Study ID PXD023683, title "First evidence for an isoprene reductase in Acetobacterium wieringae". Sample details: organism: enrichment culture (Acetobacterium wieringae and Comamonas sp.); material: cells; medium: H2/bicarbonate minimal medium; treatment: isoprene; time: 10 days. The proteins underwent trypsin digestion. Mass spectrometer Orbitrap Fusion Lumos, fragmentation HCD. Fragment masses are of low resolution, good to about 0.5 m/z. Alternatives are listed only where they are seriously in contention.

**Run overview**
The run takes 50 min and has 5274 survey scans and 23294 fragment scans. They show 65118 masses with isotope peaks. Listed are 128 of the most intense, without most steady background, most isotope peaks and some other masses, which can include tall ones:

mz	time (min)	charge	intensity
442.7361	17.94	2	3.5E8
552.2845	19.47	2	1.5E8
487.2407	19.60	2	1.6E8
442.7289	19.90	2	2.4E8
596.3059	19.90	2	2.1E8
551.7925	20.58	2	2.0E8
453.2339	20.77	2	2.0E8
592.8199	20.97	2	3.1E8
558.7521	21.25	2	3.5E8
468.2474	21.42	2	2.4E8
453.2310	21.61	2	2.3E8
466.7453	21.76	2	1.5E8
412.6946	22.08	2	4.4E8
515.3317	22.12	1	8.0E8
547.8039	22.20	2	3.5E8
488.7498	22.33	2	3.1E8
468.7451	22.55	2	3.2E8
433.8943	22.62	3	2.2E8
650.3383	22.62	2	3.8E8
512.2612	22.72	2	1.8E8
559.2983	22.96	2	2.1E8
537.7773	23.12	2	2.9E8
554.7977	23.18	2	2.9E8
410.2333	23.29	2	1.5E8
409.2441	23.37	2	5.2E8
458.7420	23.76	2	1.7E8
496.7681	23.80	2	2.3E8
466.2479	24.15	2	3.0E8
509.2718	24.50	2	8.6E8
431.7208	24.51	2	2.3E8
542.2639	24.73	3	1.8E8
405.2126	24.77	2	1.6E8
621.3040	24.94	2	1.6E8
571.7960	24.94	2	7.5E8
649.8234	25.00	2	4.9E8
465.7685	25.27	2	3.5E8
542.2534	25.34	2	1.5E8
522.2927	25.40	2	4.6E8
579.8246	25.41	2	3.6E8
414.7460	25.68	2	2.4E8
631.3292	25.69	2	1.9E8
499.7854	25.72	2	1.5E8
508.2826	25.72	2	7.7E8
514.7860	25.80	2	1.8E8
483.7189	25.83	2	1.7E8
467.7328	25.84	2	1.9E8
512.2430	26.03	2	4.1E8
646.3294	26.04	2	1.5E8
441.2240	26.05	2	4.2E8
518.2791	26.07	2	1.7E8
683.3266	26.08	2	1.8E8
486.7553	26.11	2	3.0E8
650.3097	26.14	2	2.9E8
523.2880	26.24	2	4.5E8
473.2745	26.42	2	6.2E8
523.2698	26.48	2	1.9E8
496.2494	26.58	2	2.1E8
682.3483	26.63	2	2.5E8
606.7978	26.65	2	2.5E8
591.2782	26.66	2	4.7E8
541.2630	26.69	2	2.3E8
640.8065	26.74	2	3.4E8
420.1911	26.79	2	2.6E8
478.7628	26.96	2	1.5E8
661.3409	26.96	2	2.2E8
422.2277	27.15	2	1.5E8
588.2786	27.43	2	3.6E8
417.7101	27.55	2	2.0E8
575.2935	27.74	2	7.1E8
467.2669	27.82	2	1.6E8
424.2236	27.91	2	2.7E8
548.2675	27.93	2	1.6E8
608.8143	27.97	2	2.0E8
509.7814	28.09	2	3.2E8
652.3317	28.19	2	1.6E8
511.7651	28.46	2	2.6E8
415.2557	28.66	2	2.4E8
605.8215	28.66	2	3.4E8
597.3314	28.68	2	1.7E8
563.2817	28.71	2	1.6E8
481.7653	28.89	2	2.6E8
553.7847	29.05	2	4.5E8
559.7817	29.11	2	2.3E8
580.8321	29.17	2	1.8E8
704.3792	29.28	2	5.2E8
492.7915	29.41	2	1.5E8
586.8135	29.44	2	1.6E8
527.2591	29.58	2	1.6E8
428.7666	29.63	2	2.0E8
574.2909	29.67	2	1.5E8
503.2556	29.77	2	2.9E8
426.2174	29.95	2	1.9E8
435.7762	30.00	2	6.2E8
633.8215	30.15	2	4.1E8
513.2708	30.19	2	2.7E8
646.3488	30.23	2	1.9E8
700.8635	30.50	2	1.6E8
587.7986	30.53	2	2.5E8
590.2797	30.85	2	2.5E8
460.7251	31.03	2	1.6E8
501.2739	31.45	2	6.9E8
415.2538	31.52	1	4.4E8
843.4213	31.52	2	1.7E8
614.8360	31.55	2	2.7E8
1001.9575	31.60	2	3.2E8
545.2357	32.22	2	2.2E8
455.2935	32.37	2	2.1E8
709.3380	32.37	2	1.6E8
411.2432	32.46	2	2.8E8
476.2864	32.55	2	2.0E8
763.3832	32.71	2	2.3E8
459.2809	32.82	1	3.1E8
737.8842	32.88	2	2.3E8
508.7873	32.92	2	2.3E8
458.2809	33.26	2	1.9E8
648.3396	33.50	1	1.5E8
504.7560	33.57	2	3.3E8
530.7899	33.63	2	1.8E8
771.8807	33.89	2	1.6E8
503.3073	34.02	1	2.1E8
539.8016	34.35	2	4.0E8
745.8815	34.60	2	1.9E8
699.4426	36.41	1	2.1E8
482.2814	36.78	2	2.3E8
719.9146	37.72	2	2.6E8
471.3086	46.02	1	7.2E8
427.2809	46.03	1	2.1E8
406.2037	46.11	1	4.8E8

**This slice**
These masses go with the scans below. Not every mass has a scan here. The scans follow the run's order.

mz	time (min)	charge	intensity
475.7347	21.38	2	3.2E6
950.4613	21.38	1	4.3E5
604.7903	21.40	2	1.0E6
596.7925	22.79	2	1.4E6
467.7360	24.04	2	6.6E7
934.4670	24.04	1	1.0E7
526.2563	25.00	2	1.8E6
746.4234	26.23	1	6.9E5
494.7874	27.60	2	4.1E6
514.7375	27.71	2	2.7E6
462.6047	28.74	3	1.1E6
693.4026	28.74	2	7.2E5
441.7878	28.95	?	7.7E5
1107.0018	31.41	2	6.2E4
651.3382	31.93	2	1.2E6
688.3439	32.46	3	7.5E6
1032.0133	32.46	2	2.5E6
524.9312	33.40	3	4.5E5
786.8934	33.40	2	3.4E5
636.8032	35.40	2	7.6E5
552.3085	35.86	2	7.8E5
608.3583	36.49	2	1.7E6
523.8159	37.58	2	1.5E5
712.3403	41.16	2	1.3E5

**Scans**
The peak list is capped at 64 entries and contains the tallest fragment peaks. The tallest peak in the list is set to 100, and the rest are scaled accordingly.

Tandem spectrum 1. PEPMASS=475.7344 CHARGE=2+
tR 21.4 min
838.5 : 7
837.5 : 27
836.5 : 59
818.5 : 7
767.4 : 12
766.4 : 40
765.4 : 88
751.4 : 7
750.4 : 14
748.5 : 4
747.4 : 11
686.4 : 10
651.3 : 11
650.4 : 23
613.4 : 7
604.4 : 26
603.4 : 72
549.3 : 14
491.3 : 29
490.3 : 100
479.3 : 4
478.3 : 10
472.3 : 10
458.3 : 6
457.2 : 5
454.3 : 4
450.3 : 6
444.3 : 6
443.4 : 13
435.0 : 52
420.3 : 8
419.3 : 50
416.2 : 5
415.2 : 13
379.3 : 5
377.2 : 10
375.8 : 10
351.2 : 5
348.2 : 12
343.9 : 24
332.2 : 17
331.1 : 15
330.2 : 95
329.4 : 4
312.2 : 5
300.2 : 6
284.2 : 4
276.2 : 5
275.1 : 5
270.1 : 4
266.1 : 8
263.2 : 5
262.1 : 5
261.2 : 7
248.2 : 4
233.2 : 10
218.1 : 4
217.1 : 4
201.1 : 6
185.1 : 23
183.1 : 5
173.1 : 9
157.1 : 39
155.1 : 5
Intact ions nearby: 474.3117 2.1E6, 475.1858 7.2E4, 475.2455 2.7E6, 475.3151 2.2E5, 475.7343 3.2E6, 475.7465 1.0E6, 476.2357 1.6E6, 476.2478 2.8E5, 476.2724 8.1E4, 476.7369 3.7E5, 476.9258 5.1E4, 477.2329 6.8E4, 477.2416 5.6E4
Peptide call: EAM[Oxidation]IASGGAK [99%]
Identified fragments:
173.1 → a2
183.1 → b2-H2O
218.1 → y2
275.1 → y3
330.2 → b3-H2O
332.2 → y4
348.2 → b3
375.8 → y8(2+)
419.3 → y5
420.3 → y5 13C
443.4 → b4-H2O
472.3 → y6-H2O
490.3 → y6
491.3 → y6 13C
603.4 → y7
604.4 → y7 13C
750.4 → y8
751.4 → y8 13C

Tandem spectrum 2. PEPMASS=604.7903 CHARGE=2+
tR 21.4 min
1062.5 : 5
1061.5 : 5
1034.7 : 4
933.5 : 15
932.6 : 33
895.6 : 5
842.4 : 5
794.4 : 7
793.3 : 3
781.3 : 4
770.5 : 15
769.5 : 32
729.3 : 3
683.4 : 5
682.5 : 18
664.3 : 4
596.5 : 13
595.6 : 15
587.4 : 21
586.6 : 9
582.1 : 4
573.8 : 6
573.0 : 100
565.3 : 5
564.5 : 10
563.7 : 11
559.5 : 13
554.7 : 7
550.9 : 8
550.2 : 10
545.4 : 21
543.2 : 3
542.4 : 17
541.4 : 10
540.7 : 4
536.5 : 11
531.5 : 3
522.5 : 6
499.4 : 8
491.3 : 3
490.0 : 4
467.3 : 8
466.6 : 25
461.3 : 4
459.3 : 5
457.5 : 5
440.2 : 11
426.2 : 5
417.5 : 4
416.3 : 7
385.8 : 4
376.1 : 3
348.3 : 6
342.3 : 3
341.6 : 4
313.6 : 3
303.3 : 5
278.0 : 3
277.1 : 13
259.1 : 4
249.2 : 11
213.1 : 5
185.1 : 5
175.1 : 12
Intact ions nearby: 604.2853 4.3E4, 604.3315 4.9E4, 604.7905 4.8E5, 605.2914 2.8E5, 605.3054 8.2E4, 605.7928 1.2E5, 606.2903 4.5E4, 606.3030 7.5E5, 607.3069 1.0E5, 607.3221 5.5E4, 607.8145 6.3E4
Peptide call: M[Oxidation]EYSHEIKR [99%]
Identified fragments:
175.1 → y1
249.2 → a2
259.1 → b2-H2O
277.1 → b2
303.3 → y2
416.3 → y3
440.2 → b3
466.6 → y7(2+)
545.4 → y4
595.6 → prec-H2O(2+)
664.3 → b5
682.5 → y5
683.4 → y5 13C
769.5 → y6
770.5 → y6 13C
793.3 → b6
932.6 → y7
933.5 → y7 13C
1034.7 → b8
1061.5 → y8

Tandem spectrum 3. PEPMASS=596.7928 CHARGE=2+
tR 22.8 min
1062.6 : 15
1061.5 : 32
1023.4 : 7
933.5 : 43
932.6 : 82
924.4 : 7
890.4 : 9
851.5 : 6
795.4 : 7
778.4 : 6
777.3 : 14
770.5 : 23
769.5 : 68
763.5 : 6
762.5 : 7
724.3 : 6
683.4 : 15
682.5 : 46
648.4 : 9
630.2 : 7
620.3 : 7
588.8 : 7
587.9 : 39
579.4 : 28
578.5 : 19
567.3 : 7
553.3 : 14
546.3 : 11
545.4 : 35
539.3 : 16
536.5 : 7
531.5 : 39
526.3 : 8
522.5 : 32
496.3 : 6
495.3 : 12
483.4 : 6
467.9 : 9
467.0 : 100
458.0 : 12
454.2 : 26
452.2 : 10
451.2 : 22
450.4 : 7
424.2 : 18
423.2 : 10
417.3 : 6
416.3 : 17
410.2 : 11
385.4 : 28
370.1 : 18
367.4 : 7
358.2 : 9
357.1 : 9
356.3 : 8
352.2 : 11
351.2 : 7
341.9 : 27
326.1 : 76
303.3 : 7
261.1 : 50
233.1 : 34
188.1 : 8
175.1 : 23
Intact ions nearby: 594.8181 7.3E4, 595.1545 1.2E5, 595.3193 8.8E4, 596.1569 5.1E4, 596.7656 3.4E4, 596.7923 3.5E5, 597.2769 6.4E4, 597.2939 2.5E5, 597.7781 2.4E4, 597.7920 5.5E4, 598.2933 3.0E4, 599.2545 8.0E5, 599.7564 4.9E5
Against scan 2, the neutral mass is about 15.99 Da lighter. Shared peaks include that scan's y2, y3, y4, y5, y6, y7, y7(2+) and y8. Moved by the same mass: that scan's b2 to 261.1, b3 to 424.2, b5 to 648.4, b6 to 777.3.
Peptide call: MEYSHEIKR [99%]
Identified fragments:
175.1 → y1
233.1 → a2
261.1 → b2
303.3 → y2
341.9 → y5(2+)
385.4 → y6(2+)
416.3 → y3
417.3 → y3 13C
424.2 → b3
458.0 → y7-H2O(2+)
467.0 → y7(2+)
531.5 → y8(2+)
545.4 → y4
546.3 → y4 13C
587.9 → prec-H2O(2+)
620.3 → a5
630.2 → b5-H2O
648.4 → b5
682.5 → y5
683.4 → y5 13C
769.5 → y6
770.5 → y6 13C
777.3 → b6
778.4 → b6 13C
890.4 → b7
932.6 → y7
933.5 → y7 13C
1061.5 → y8
1062.6 → y8 13C

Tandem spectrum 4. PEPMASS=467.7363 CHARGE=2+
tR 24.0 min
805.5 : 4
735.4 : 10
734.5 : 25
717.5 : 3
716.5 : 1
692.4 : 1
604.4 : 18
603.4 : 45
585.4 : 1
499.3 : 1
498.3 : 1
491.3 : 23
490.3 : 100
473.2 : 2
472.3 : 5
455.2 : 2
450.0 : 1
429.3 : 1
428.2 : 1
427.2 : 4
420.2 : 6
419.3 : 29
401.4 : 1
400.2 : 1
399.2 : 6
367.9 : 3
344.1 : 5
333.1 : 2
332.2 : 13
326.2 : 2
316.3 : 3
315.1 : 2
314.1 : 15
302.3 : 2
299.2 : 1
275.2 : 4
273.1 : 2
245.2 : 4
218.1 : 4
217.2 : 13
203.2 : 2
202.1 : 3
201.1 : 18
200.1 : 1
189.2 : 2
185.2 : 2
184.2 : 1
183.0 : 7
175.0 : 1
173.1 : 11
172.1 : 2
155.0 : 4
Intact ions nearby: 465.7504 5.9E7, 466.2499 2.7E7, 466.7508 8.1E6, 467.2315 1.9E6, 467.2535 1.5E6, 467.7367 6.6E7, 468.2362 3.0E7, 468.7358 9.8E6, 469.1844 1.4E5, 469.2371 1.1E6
Compared with scan 1, the neutral mass is about 16.00 Da lighter. Shared peaks include that scan's y3, y5, y6 and y7. Moved by the same mass, divided by the ion's charge: scan 1's y8 to 734.5, y8(2+) to 367.9.
Peptide call: EAMIASGGAK [99%]
Identified fragments:
173.1 → a2
183.0 → b2-H2O
201.1 → b2
275.2 → y3
302.3 → y7(2+)
314.1 → b3-H2O
332.2 → b3 or y4
367.9 → y8(2+)
419.3 → y5
420.2 → y5 13C
427.2 → b4-H2O
428.2 → b4-H2O 13C
472.3 → y6-H2O
490.3 → y6
491.3 → y6 13C
603.4 → y7
604.4 → y7 13C
734.5 → y8
735.4 → y8 13C
805.5 → y9

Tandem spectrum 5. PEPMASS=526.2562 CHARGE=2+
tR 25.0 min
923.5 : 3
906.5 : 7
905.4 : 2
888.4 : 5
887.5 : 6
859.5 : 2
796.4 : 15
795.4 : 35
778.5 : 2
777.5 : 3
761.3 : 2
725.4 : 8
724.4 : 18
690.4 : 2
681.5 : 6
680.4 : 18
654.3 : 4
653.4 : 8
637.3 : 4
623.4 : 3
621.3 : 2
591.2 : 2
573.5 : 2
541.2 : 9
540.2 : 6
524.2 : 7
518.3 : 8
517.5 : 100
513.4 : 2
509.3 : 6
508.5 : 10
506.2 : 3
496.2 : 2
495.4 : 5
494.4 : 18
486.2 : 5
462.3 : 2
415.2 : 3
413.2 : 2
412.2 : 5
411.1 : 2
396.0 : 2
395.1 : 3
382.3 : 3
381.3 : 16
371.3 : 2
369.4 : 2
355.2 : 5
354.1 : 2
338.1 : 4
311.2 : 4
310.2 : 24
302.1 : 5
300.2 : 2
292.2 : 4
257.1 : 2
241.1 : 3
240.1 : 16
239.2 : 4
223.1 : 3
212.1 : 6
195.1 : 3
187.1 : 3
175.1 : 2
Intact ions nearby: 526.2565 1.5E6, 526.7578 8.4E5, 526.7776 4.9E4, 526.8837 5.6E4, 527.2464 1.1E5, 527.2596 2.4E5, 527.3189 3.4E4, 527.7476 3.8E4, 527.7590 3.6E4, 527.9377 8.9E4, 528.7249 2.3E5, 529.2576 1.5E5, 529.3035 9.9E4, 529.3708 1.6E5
Peptide call: QQDGELAYK [99%]
Identified fragments:
239.2 → b2-H2O
240.1 → b2-NH3
257.1 → b2
292.2 → y2-H2O
310.2 → y2
354.1 → b3-H2O
355.2 → b3-NH3
381.3 → y3
382.3 → y3 13C
412.2 → b4-NH3
413.2 → b4-NH3 13C
462.3 → y8(2+)
494.4 → y4
495.4 → y4 13C
517.5 → prec-H2O(2+)
540.2 → b5-H2O
541.2 → b5-NH3
623.4 → y5
653.4 → b6-H2O
680.4 → y6
681.5 → y6 13C
724.4 → b7-H2O
777.5 → y7-H2O
795.4 → y7
796.4 → y7 13C
887.5 → b8-H2O
906.5 → y8-NH3
923.5 → y8

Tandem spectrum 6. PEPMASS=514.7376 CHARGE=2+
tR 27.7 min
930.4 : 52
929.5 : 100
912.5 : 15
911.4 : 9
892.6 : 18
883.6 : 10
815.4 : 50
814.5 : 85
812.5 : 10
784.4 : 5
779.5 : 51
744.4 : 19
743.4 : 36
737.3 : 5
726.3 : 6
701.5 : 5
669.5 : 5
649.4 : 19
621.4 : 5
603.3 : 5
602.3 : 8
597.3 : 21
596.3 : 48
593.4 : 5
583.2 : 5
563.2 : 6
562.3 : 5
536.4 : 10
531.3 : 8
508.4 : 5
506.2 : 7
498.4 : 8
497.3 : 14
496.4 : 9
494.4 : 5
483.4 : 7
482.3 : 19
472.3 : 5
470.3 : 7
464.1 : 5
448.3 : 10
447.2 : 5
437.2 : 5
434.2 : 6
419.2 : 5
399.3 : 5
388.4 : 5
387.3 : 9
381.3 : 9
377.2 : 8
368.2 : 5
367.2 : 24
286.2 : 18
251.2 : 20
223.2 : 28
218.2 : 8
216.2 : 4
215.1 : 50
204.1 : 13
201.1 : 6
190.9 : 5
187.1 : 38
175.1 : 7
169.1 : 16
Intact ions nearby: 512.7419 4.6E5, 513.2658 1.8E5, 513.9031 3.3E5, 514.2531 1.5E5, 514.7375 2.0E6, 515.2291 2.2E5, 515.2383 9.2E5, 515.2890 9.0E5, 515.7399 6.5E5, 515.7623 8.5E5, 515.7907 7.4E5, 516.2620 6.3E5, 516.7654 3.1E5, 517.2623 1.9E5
Peptide call: VDAFNDYGK [99%]
Identified fragments:
187.1 → a2
204.1 → y2
215.1 → b2
286.2 → b3
367.2 → y3
368.2 → y3 13C
482.3 → y4
483.4 → y4 13C
596.3 → y5
597.3 → y5 13C
726.3 → y6-NH3
743.4 → y6
744.4 → y6 13C
814.5 → y7
815.4 → y7 13C
911.4 → y8-H2O
912.5 → y8-NH3
929.5 → y8
930.4 → y8 13C

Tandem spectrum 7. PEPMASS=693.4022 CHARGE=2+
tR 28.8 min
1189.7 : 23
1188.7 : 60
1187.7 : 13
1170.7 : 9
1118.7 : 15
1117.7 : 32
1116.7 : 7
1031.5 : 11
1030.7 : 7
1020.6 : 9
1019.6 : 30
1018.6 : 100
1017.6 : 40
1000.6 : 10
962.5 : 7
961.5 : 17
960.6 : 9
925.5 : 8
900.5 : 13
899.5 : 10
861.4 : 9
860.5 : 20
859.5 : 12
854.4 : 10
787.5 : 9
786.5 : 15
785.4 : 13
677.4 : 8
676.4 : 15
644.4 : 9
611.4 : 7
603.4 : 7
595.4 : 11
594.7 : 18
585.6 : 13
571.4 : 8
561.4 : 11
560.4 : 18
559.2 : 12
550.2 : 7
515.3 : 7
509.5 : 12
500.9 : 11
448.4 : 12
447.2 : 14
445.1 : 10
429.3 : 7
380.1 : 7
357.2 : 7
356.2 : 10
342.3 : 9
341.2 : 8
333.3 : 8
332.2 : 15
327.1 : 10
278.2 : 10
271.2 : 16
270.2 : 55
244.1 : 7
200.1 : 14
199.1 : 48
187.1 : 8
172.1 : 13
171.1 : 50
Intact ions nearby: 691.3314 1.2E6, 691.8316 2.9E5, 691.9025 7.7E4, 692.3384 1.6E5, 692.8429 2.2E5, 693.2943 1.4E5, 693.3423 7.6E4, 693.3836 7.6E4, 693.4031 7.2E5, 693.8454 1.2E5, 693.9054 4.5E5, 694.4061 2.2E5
Peptide call: VVAVGTGEIIDGKK [98%]
Identified fragments:
171.1 → a2
199.1 → b2
270.2 → b3
332.2 → y3
341.2 → a4
429.3 → y4-H2O
447.2 → y4
509.5 → y10(2+)
560.4 → y5
611.4 → b13-H2O(2+)
785.4 → y7-NH3
859.5 → y8
960.6 → y9
1017.6 → y10
1116.7 → y11
1170.7 → y12-NH3
1187.7 → y12

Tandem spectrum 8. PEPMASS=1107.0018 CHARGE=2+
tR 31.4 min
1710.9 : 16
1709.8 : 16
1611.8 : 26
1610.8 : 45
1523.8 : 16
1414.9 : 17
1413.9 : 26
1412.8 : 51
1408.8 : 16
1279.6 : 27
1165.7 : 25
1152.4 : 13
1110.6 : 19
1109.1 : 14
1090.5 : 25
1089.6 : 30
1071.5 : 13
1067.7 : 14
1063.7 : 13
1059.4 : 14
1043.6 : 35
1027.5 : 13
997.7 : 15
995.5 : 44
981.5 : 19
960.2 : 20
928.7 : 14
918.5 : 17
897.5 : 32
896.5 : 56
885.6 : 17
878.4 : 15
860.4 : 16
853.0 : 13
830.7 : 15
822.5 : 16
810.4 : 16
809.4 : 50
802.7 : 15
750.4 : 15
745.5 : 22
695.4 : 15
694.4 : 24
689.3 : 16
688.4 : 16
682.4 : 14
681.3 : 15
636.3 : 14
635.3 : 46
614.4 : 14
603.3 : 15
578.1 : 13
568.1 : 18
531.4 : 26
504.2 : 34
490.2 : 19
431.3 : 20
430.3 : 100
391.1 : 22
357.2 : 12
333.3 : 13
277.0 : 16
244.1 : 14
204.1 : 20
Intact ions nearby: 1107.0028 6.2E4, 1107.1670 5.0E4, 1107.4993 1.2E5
Peptide call: INEM[Oxidation]VSDENGLVSDYTPEGK [99%]
Identified fragments:
204.1 → y2
333.3 → y3
357.2 → b3
430.3 → y4
431.3 → y4 13C
504.2 → b4
531.4 → y5
603.3 → b5
694.4 → y6
809.4 → y7
810.4 → y7 13C
878.4 → y8-H2O
896.5 → y8
897.5 → y8 13C
995.5 → y9
1165.7 → y11
1279.6 → y12
1408.8 → y13
1523.8 → y14
1610.8 → y15
1611.8 → y15 13C
1709.8 → y16
1710.9 → y16 13C

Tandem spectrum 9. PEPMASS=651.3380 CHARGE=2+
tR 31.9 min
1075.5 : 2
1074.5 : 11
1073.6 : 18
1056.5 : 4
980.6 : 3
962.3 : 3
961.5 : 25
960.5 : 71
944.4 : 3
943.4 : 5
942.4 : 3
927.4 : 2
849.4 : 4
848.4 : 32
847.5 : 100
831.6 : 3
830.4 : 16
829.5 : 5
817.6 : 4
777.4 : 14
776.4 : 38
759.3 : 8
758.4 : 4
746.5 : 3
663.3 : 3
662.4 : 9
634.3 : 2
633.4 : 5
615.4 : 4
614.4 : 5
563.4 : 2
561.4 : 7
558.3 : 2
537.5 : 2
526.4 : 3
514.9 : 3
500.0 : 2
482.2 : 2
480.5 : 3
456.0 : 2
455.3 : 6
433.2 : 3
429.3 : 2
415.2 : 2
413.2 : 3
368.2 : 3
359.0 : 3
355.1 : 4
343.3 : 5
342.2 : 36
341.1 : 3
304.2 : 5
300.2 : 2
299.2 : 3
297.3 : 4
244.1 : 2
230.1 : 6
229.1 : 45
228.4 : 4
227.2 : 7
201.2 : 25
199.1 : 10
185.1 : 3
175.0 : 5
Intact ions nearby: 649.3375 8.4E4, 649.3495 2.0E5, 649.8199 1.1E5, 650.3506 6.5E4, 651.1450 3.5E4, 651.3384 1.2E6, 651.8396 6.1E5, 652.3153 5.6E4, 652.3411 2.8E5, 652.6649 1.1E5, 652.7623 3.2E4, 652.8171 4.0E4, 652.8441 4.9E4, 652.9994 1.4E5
Peptide call: DLLLANTQEER [99%]
Identified fragments:
201.2 → a2
229.1 → b2
304.2 → y2
342.2 → b3
433.2 → y3
455.3 → b4
526.4 → b5
561.4 → y4
662.4 → y5
663.3 → y5 13C
758.4 → y6-H2O
759.3 → y6-NH3
776.4 → y6
777.4 → y6 13C
829.5 → y7-H2O
830.4 → y7-NH3
831.6 → y7-NH3 13C
847.5 → y7
848.4 → y7 13C
942.4 → y8-H2O
960.5 → y8
961.5 → y8 13C
980.6 → b9-H2O
1073.6 → y9
1074.5 → y9 13C

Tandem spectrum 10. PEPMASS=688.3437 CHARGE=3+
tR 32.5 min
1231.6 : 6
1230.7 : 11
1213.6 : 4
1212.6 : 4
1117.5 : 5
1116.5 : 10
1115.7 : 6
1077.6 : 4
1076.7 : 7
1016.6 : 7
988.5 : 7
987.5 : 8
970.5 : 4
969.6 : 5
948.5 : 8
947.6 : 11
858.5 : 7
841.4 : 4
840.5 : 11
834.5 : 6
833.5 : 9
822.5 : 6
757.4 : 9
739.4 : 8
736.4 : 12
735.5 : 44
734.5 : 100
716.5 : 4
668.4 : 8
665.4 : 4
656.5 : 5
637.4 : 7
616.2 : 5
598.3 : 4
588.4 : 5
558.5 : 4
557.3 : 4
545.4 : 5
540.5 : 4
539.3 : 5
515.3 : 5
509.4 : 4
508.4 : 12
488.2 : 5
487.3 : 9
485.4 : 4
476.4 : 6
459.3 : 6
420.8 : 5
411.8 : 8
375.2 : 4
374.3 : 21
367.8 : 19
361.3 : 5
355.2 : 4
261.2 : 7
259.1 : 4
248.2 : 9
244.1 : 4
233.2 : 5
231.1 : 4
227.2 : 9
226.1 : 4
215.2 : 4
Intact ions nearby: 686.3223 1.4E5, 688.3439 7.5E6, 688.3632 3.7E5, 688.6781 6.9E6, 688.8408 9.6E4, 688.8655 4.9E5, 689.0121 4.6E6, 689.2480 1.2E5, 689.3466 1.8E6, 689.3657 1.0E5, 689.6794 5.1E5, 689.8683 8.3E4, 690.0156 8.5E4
Peptide call: ELKADEATEENVPEFITK [99%]
Identified fragments:
215.2 → a2
248.2 → y2
361.3 → y3
367.8 → y6(2+)
508.4 → y4
509.4 → y4 13C
557.3 → b5
637.4 → y5
665.4 → b12(2+)
668.4 → b6-H2O
716.5 → y6-H2O
734.5 → y6
735.5 → y6 13C
739.4 → b7-H2O
757.4 → b7
833.5 → y7
834.5 → y7 13C
840.5 → b8-H2O
858.5 → b8
947.6 → y8
948.5 → y8 13C
987.5 → b9
1076.7 → y9
1077.6 → y9 13C
1116.5 → b10
1117.5 → b10 13C
1212.6 → b11-H2O
1213.6 → b11-NH3
1230.7 → b11
1231.6 → b11 13C

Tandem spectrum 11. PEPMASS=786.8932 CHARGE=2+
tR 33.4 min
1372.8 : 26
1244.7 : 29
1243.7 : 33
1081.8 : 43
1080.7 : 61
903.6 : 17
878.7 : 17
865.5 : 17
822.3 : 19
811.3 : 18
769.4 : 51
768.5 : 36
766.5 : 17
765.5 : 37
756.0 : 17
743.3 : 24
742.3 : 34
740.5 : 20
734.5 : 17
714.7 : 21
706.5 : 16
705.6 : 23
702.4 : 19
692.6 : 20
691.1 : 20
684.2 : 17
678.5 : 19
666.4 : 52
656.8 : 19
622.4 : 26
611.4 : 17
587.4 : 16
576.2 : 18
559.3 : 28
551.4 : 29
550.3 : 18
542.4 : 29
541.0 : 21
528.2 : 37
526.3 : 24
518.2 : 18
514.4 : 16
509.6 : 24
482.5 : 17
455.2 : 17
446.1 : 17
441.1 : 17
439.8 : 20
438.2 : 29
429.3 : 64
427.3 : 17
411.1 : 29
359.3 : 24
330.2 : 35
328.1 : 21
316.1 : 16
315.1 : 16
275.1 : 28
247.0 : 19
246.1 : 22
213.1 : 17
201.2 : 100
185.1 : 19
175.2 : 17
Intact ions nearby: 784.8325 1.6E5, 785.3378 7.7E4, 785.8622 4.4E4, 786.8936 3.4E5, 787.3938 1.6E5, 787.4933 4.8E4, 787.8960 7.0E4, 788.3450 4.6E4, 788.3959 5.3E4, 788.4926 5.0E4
Peptide call: AEEYSDLVDLYKK [99%]
Identified fragments:
201.2 → b2
275.1 → y2
330.2 → b3
438.2 → y3
439.8 → y7(2+)
541.0 → y9(2+)
551.4 → y4
622.4 → y10(2+)
666.4 → y5
765.5 → y6
766.5 → y6 13C
878.7 → y7
1080.7 → y9
1081.8 → y9 13C
1243.7 → y10
1244.7 → y10 13C
1372.8 → y11

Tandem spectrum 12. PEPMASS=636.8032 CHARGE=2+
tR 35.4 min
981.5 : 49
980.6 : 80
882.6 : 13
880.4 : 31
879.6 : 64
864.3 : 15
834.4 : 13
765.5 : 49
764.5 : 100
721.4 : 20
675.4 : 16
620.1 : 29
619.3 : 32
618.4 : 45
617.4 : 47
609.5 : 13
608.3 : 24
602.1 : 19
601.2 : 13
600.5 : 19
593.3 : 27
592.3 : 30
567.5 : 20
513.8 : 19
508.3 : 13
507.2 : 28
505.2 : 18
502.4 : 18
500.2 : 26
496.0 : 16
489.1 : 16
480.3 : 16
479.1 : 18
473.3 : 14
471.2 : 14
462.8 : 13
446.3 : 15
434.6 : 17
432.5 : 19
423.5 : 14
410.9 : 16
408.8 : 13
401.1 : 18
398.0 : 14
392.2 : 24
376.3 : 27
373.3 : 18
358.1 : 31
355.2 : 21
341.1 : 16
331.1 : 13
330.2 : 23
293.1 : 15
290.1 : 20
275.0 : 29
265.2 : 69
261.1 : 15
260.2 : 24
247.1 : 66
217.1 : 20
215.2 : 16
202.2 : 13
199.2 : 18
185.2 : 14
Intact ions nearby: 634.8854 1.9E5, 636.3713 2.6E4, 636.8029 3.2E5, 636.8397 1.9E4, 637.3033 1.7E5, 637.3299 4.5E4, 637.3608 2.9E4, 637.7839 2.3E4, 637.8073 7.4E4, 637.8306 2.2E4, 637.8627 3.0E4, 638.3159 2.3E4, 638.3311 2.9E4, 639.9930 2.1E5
Peptide call: EYTDFDEIIK [99%]
Identified fragments:
260.2 → y2
265.2 → a2
275.0 → b2-H2O
293.1 → b2
373.3 → y3
376.3 → b3-H2O
502.4 → y4
617.4 → y5
764.5 → y6
765.5 → y6 13C
879.6 → y7
880.4 → y7 13C
980.6 → y8
981.5 → y8 13C

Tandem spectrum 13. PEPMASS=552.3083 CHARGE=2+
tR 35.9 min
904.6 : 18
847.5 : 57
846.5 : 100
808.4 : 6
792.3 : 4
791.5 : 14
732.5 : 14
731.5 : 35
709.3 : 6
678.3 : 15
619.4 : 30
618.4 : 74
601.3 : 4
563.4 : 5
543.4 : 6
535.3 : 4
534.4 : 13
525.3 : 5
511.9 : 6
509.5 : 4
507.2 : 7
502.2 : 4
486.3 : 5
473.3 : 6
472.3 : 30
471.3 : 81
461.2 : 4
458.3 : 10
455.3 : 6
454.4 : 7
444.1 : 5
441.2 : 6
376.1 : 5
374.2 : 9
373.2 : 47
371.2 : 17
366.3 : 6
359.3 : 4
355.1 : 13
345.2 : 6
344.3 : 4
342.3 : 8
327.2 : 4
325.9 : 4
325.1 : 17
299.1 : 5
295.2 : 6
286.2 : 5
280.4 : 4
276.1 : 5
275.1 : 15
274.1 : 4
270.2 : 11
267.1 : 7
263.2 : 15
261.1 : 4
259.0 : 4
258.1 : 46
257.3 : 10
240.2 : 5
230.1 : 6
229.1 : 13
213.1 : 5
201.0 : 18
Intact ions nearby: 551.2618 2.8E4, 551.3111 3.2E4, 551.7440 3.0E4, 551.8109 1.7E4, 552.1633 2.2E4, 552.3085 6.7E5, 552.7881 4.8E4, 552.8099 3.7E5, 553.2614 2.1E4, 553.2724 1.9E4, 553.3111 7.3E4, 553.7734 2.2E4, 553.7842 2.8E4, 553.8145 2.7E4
Peptide call: SGIDIFPVQK [99%]
Identified fragments:
240.2 → b3-H2O
258.1 → b3
275.1 → y2
345.2 → a4
355.1 → b4-H2O
366.3 → y6(2+)
373.2 → b4
374.2 → y3
454.4 → y4-NH3
458.3 → a5
471.3 → y4
472.3 → y4 13C
486.3 → b5
543.4 → prec-H2O(2+)
618.4 → y5
619.4 → y5 13C
731.5 → y6
732.5 → y6 13C
846.5 → y7
847.5 → y7 13C

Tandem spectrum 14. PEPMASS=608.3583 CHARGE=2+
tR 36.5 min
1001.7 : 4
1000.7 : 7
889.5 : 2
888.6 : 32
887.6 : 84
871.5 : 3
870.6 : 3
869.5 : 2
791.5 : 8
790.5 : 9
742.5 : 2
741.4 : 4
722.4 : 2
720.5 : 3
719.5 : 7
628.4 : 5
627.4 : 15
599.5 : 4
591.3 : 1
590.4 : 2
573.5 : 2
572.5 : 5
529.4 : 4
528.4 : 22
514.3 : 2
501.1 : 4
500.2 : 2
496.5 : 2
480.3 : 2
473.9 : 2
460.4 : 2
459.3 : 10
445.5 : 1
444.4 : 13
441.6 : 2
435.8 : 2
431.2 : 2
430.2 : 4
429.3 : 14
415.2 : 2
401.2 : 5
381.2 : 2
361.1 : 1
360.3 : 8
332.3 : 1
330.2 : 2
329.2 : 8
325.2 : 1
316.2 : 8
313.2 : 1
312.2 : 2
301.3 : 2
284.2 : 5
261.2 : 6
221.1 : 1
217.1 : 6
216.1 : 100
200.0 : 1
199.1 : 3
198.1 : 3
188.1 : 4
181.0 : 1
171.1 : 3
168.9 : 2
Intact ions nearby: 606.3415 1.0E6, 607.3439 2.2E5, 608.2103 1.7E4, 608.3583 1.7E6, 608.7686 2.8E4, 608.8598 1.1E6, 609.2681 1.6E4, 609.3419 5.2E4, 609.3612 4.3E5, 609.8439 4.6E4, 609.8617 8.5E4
Peptide call: TNIPAFIVVNK [99%]
Identified fragments:
188.1 → a2
198.1 → b2-H2O
216.1 → b2
261.2 → y2
312.2 → b3-NH3
329.2 → b3
360.3 → y3
361.1 → y3 13C
444.4 → y8(2+)
459.3 → y4
460.4 → y4 13C
480.3 → b5-NH3
572.5 → y5
573.5 → y5 13C
599.5 → prec-H2O(2+)
627.4 → b6-NH3
628.4 → b6-NH3 13C
719.5 → y6
720.5 → y6 13C
790.5 → y7
870.6 → y8-NH3
887.6 → y8
888.6 → y8 13C
1000.7 → y9
1001.7 → y9 13C

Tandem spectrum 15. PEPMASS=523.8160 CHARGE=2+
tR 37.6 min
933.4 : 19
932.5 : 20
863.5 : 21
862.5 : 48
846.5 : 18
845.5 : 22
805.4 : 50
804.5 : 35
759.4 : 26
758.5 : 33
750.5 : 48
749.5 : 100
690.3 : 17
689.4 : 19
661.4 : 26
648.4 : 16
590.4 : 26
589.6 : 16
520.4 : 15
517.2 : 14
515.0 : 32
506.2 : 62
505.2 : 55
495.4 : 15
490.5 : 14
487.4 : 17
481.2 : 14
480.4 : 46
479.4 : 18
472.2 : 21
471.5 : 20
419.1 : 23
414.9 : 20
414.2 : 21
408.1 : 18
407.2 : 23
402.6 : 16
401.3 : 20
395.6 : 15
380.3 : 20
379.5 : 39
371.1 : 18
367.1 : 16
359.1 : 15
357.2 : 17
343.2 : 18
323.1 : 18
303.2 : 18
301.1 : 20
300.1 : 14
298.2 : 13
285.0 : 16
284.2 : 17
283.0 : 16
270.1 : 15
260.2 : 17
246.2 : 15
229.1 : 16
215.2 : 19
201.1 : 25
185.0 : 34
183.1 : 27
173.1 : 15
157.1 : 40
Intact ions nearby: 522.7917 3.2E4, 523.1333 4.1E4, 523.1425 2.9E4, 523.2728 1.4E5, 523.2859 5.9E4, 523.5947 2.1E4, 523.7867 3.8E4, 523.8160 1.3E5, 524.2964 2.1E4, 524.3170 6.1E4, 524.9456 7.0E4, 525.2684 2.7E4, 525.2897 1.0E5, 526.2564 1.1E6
Peptide call: SPITQIFLK [99%]
Identified fragments:
157.1 → a2
185.0 → b2
260.2 → y2
270.1 → a3
298.2 → b3
407.2 → y3
480.4 → y8(2+)
515.0 → prec-H2O(2+)
520.4 → y4
648.4 → y5
749.5 → y6
750.5 → y6 13C
845.5 → y7-NH3
862.5 → y7
863.5 → y7 13C

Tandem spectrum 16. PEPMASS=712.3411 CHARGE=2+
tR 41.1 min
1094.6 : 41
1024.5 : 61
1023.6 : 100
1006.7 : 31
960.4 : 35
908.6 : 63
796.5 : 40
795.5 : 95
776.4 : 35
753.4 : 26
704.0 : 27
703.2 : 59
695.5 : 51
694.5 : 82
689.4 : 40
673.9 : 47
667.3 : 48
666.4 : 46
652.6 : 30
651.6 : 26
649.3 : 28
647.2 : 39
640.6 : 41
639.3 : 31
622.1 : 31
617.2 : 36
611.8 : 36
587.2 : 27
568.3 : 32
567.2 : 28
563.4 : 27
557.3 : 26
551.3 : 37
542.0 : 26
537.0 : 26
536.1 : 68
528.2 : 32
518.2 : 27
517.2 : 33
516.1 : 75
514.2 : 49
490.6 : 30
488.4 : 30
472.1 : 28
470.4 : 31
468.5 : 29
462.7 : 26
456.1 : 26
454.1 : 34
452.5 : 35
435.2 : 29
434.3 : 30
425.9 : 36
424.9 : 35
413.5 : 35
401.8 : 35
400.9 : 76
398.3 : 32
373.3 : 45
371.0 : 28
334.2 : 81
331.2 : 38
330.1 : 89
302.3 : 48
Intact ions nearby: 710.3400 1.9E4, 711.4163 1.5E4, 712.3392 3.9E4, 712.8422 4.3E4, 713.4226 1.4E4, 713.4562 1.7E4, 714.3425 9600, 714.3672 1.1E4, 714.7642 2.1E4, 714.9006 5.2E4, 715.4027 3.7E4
Peptide call: [Gln->pyro-Glu]-QAFADLEDGSFIK [98%]
Identified fragments:
302.3 → a3
330.1 → b3
398.3 → y7(2+)
516.1 → b5
517.2 → b5 13C
551.3 → y5
649.3 → y6-NH3
666.4 → y6
703.2 → prec-H2O(2+)
795.5 → y7
796.5 → y7 13C
908.6 → y8
1023.6 → y9
1024.5 → y9 13C
1094.6 → y10

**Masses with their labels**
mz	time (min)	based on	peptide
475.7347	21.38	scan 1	EAM[Oxidation]IASGGAK
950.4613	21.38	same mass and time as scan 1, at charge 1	EAM[Oxidation]IASGGAK
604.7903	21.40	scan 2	M[Oxidation]EYSHEIKR
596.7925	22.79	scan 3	MEYSHEIKR
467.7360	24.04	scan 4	EAMIASGGAK
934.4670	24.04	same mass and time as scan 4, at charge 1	EAMIASGGAK
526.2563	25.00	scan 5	QQDGELAYK
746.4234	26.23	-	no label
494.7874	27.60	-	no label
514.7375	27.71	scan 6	VDAFNDYGK
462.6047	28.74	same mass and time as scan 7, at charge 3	VVAVGTGEIIDGKK
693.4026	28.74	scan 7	VVAVGTGEIIDGKK
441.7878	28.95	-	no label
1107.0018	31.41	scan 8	INEM[Oxidation]VSDENGLVSDYTPEGK
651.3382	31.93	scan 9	DLLLANTQEER
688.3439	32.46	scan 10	ELKADEATEENVPEFITK
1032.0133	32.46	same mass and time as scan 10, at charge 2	ELKADEATEENVPEFITK
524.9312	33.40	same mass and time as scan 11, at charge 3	AEEYSDLVDLYKK
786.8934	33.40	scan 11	AEEYSDLVDLYKK
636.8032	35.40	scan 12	EYTDFDEIIK
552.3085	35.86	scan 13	SGIDIFPVQK
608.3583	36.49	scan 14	TNIPAFIVVNK
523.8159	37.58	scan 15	SPITQIFLK
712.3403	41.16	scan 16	[Gln->pyro-Glu]-QAFADLEDGSFIK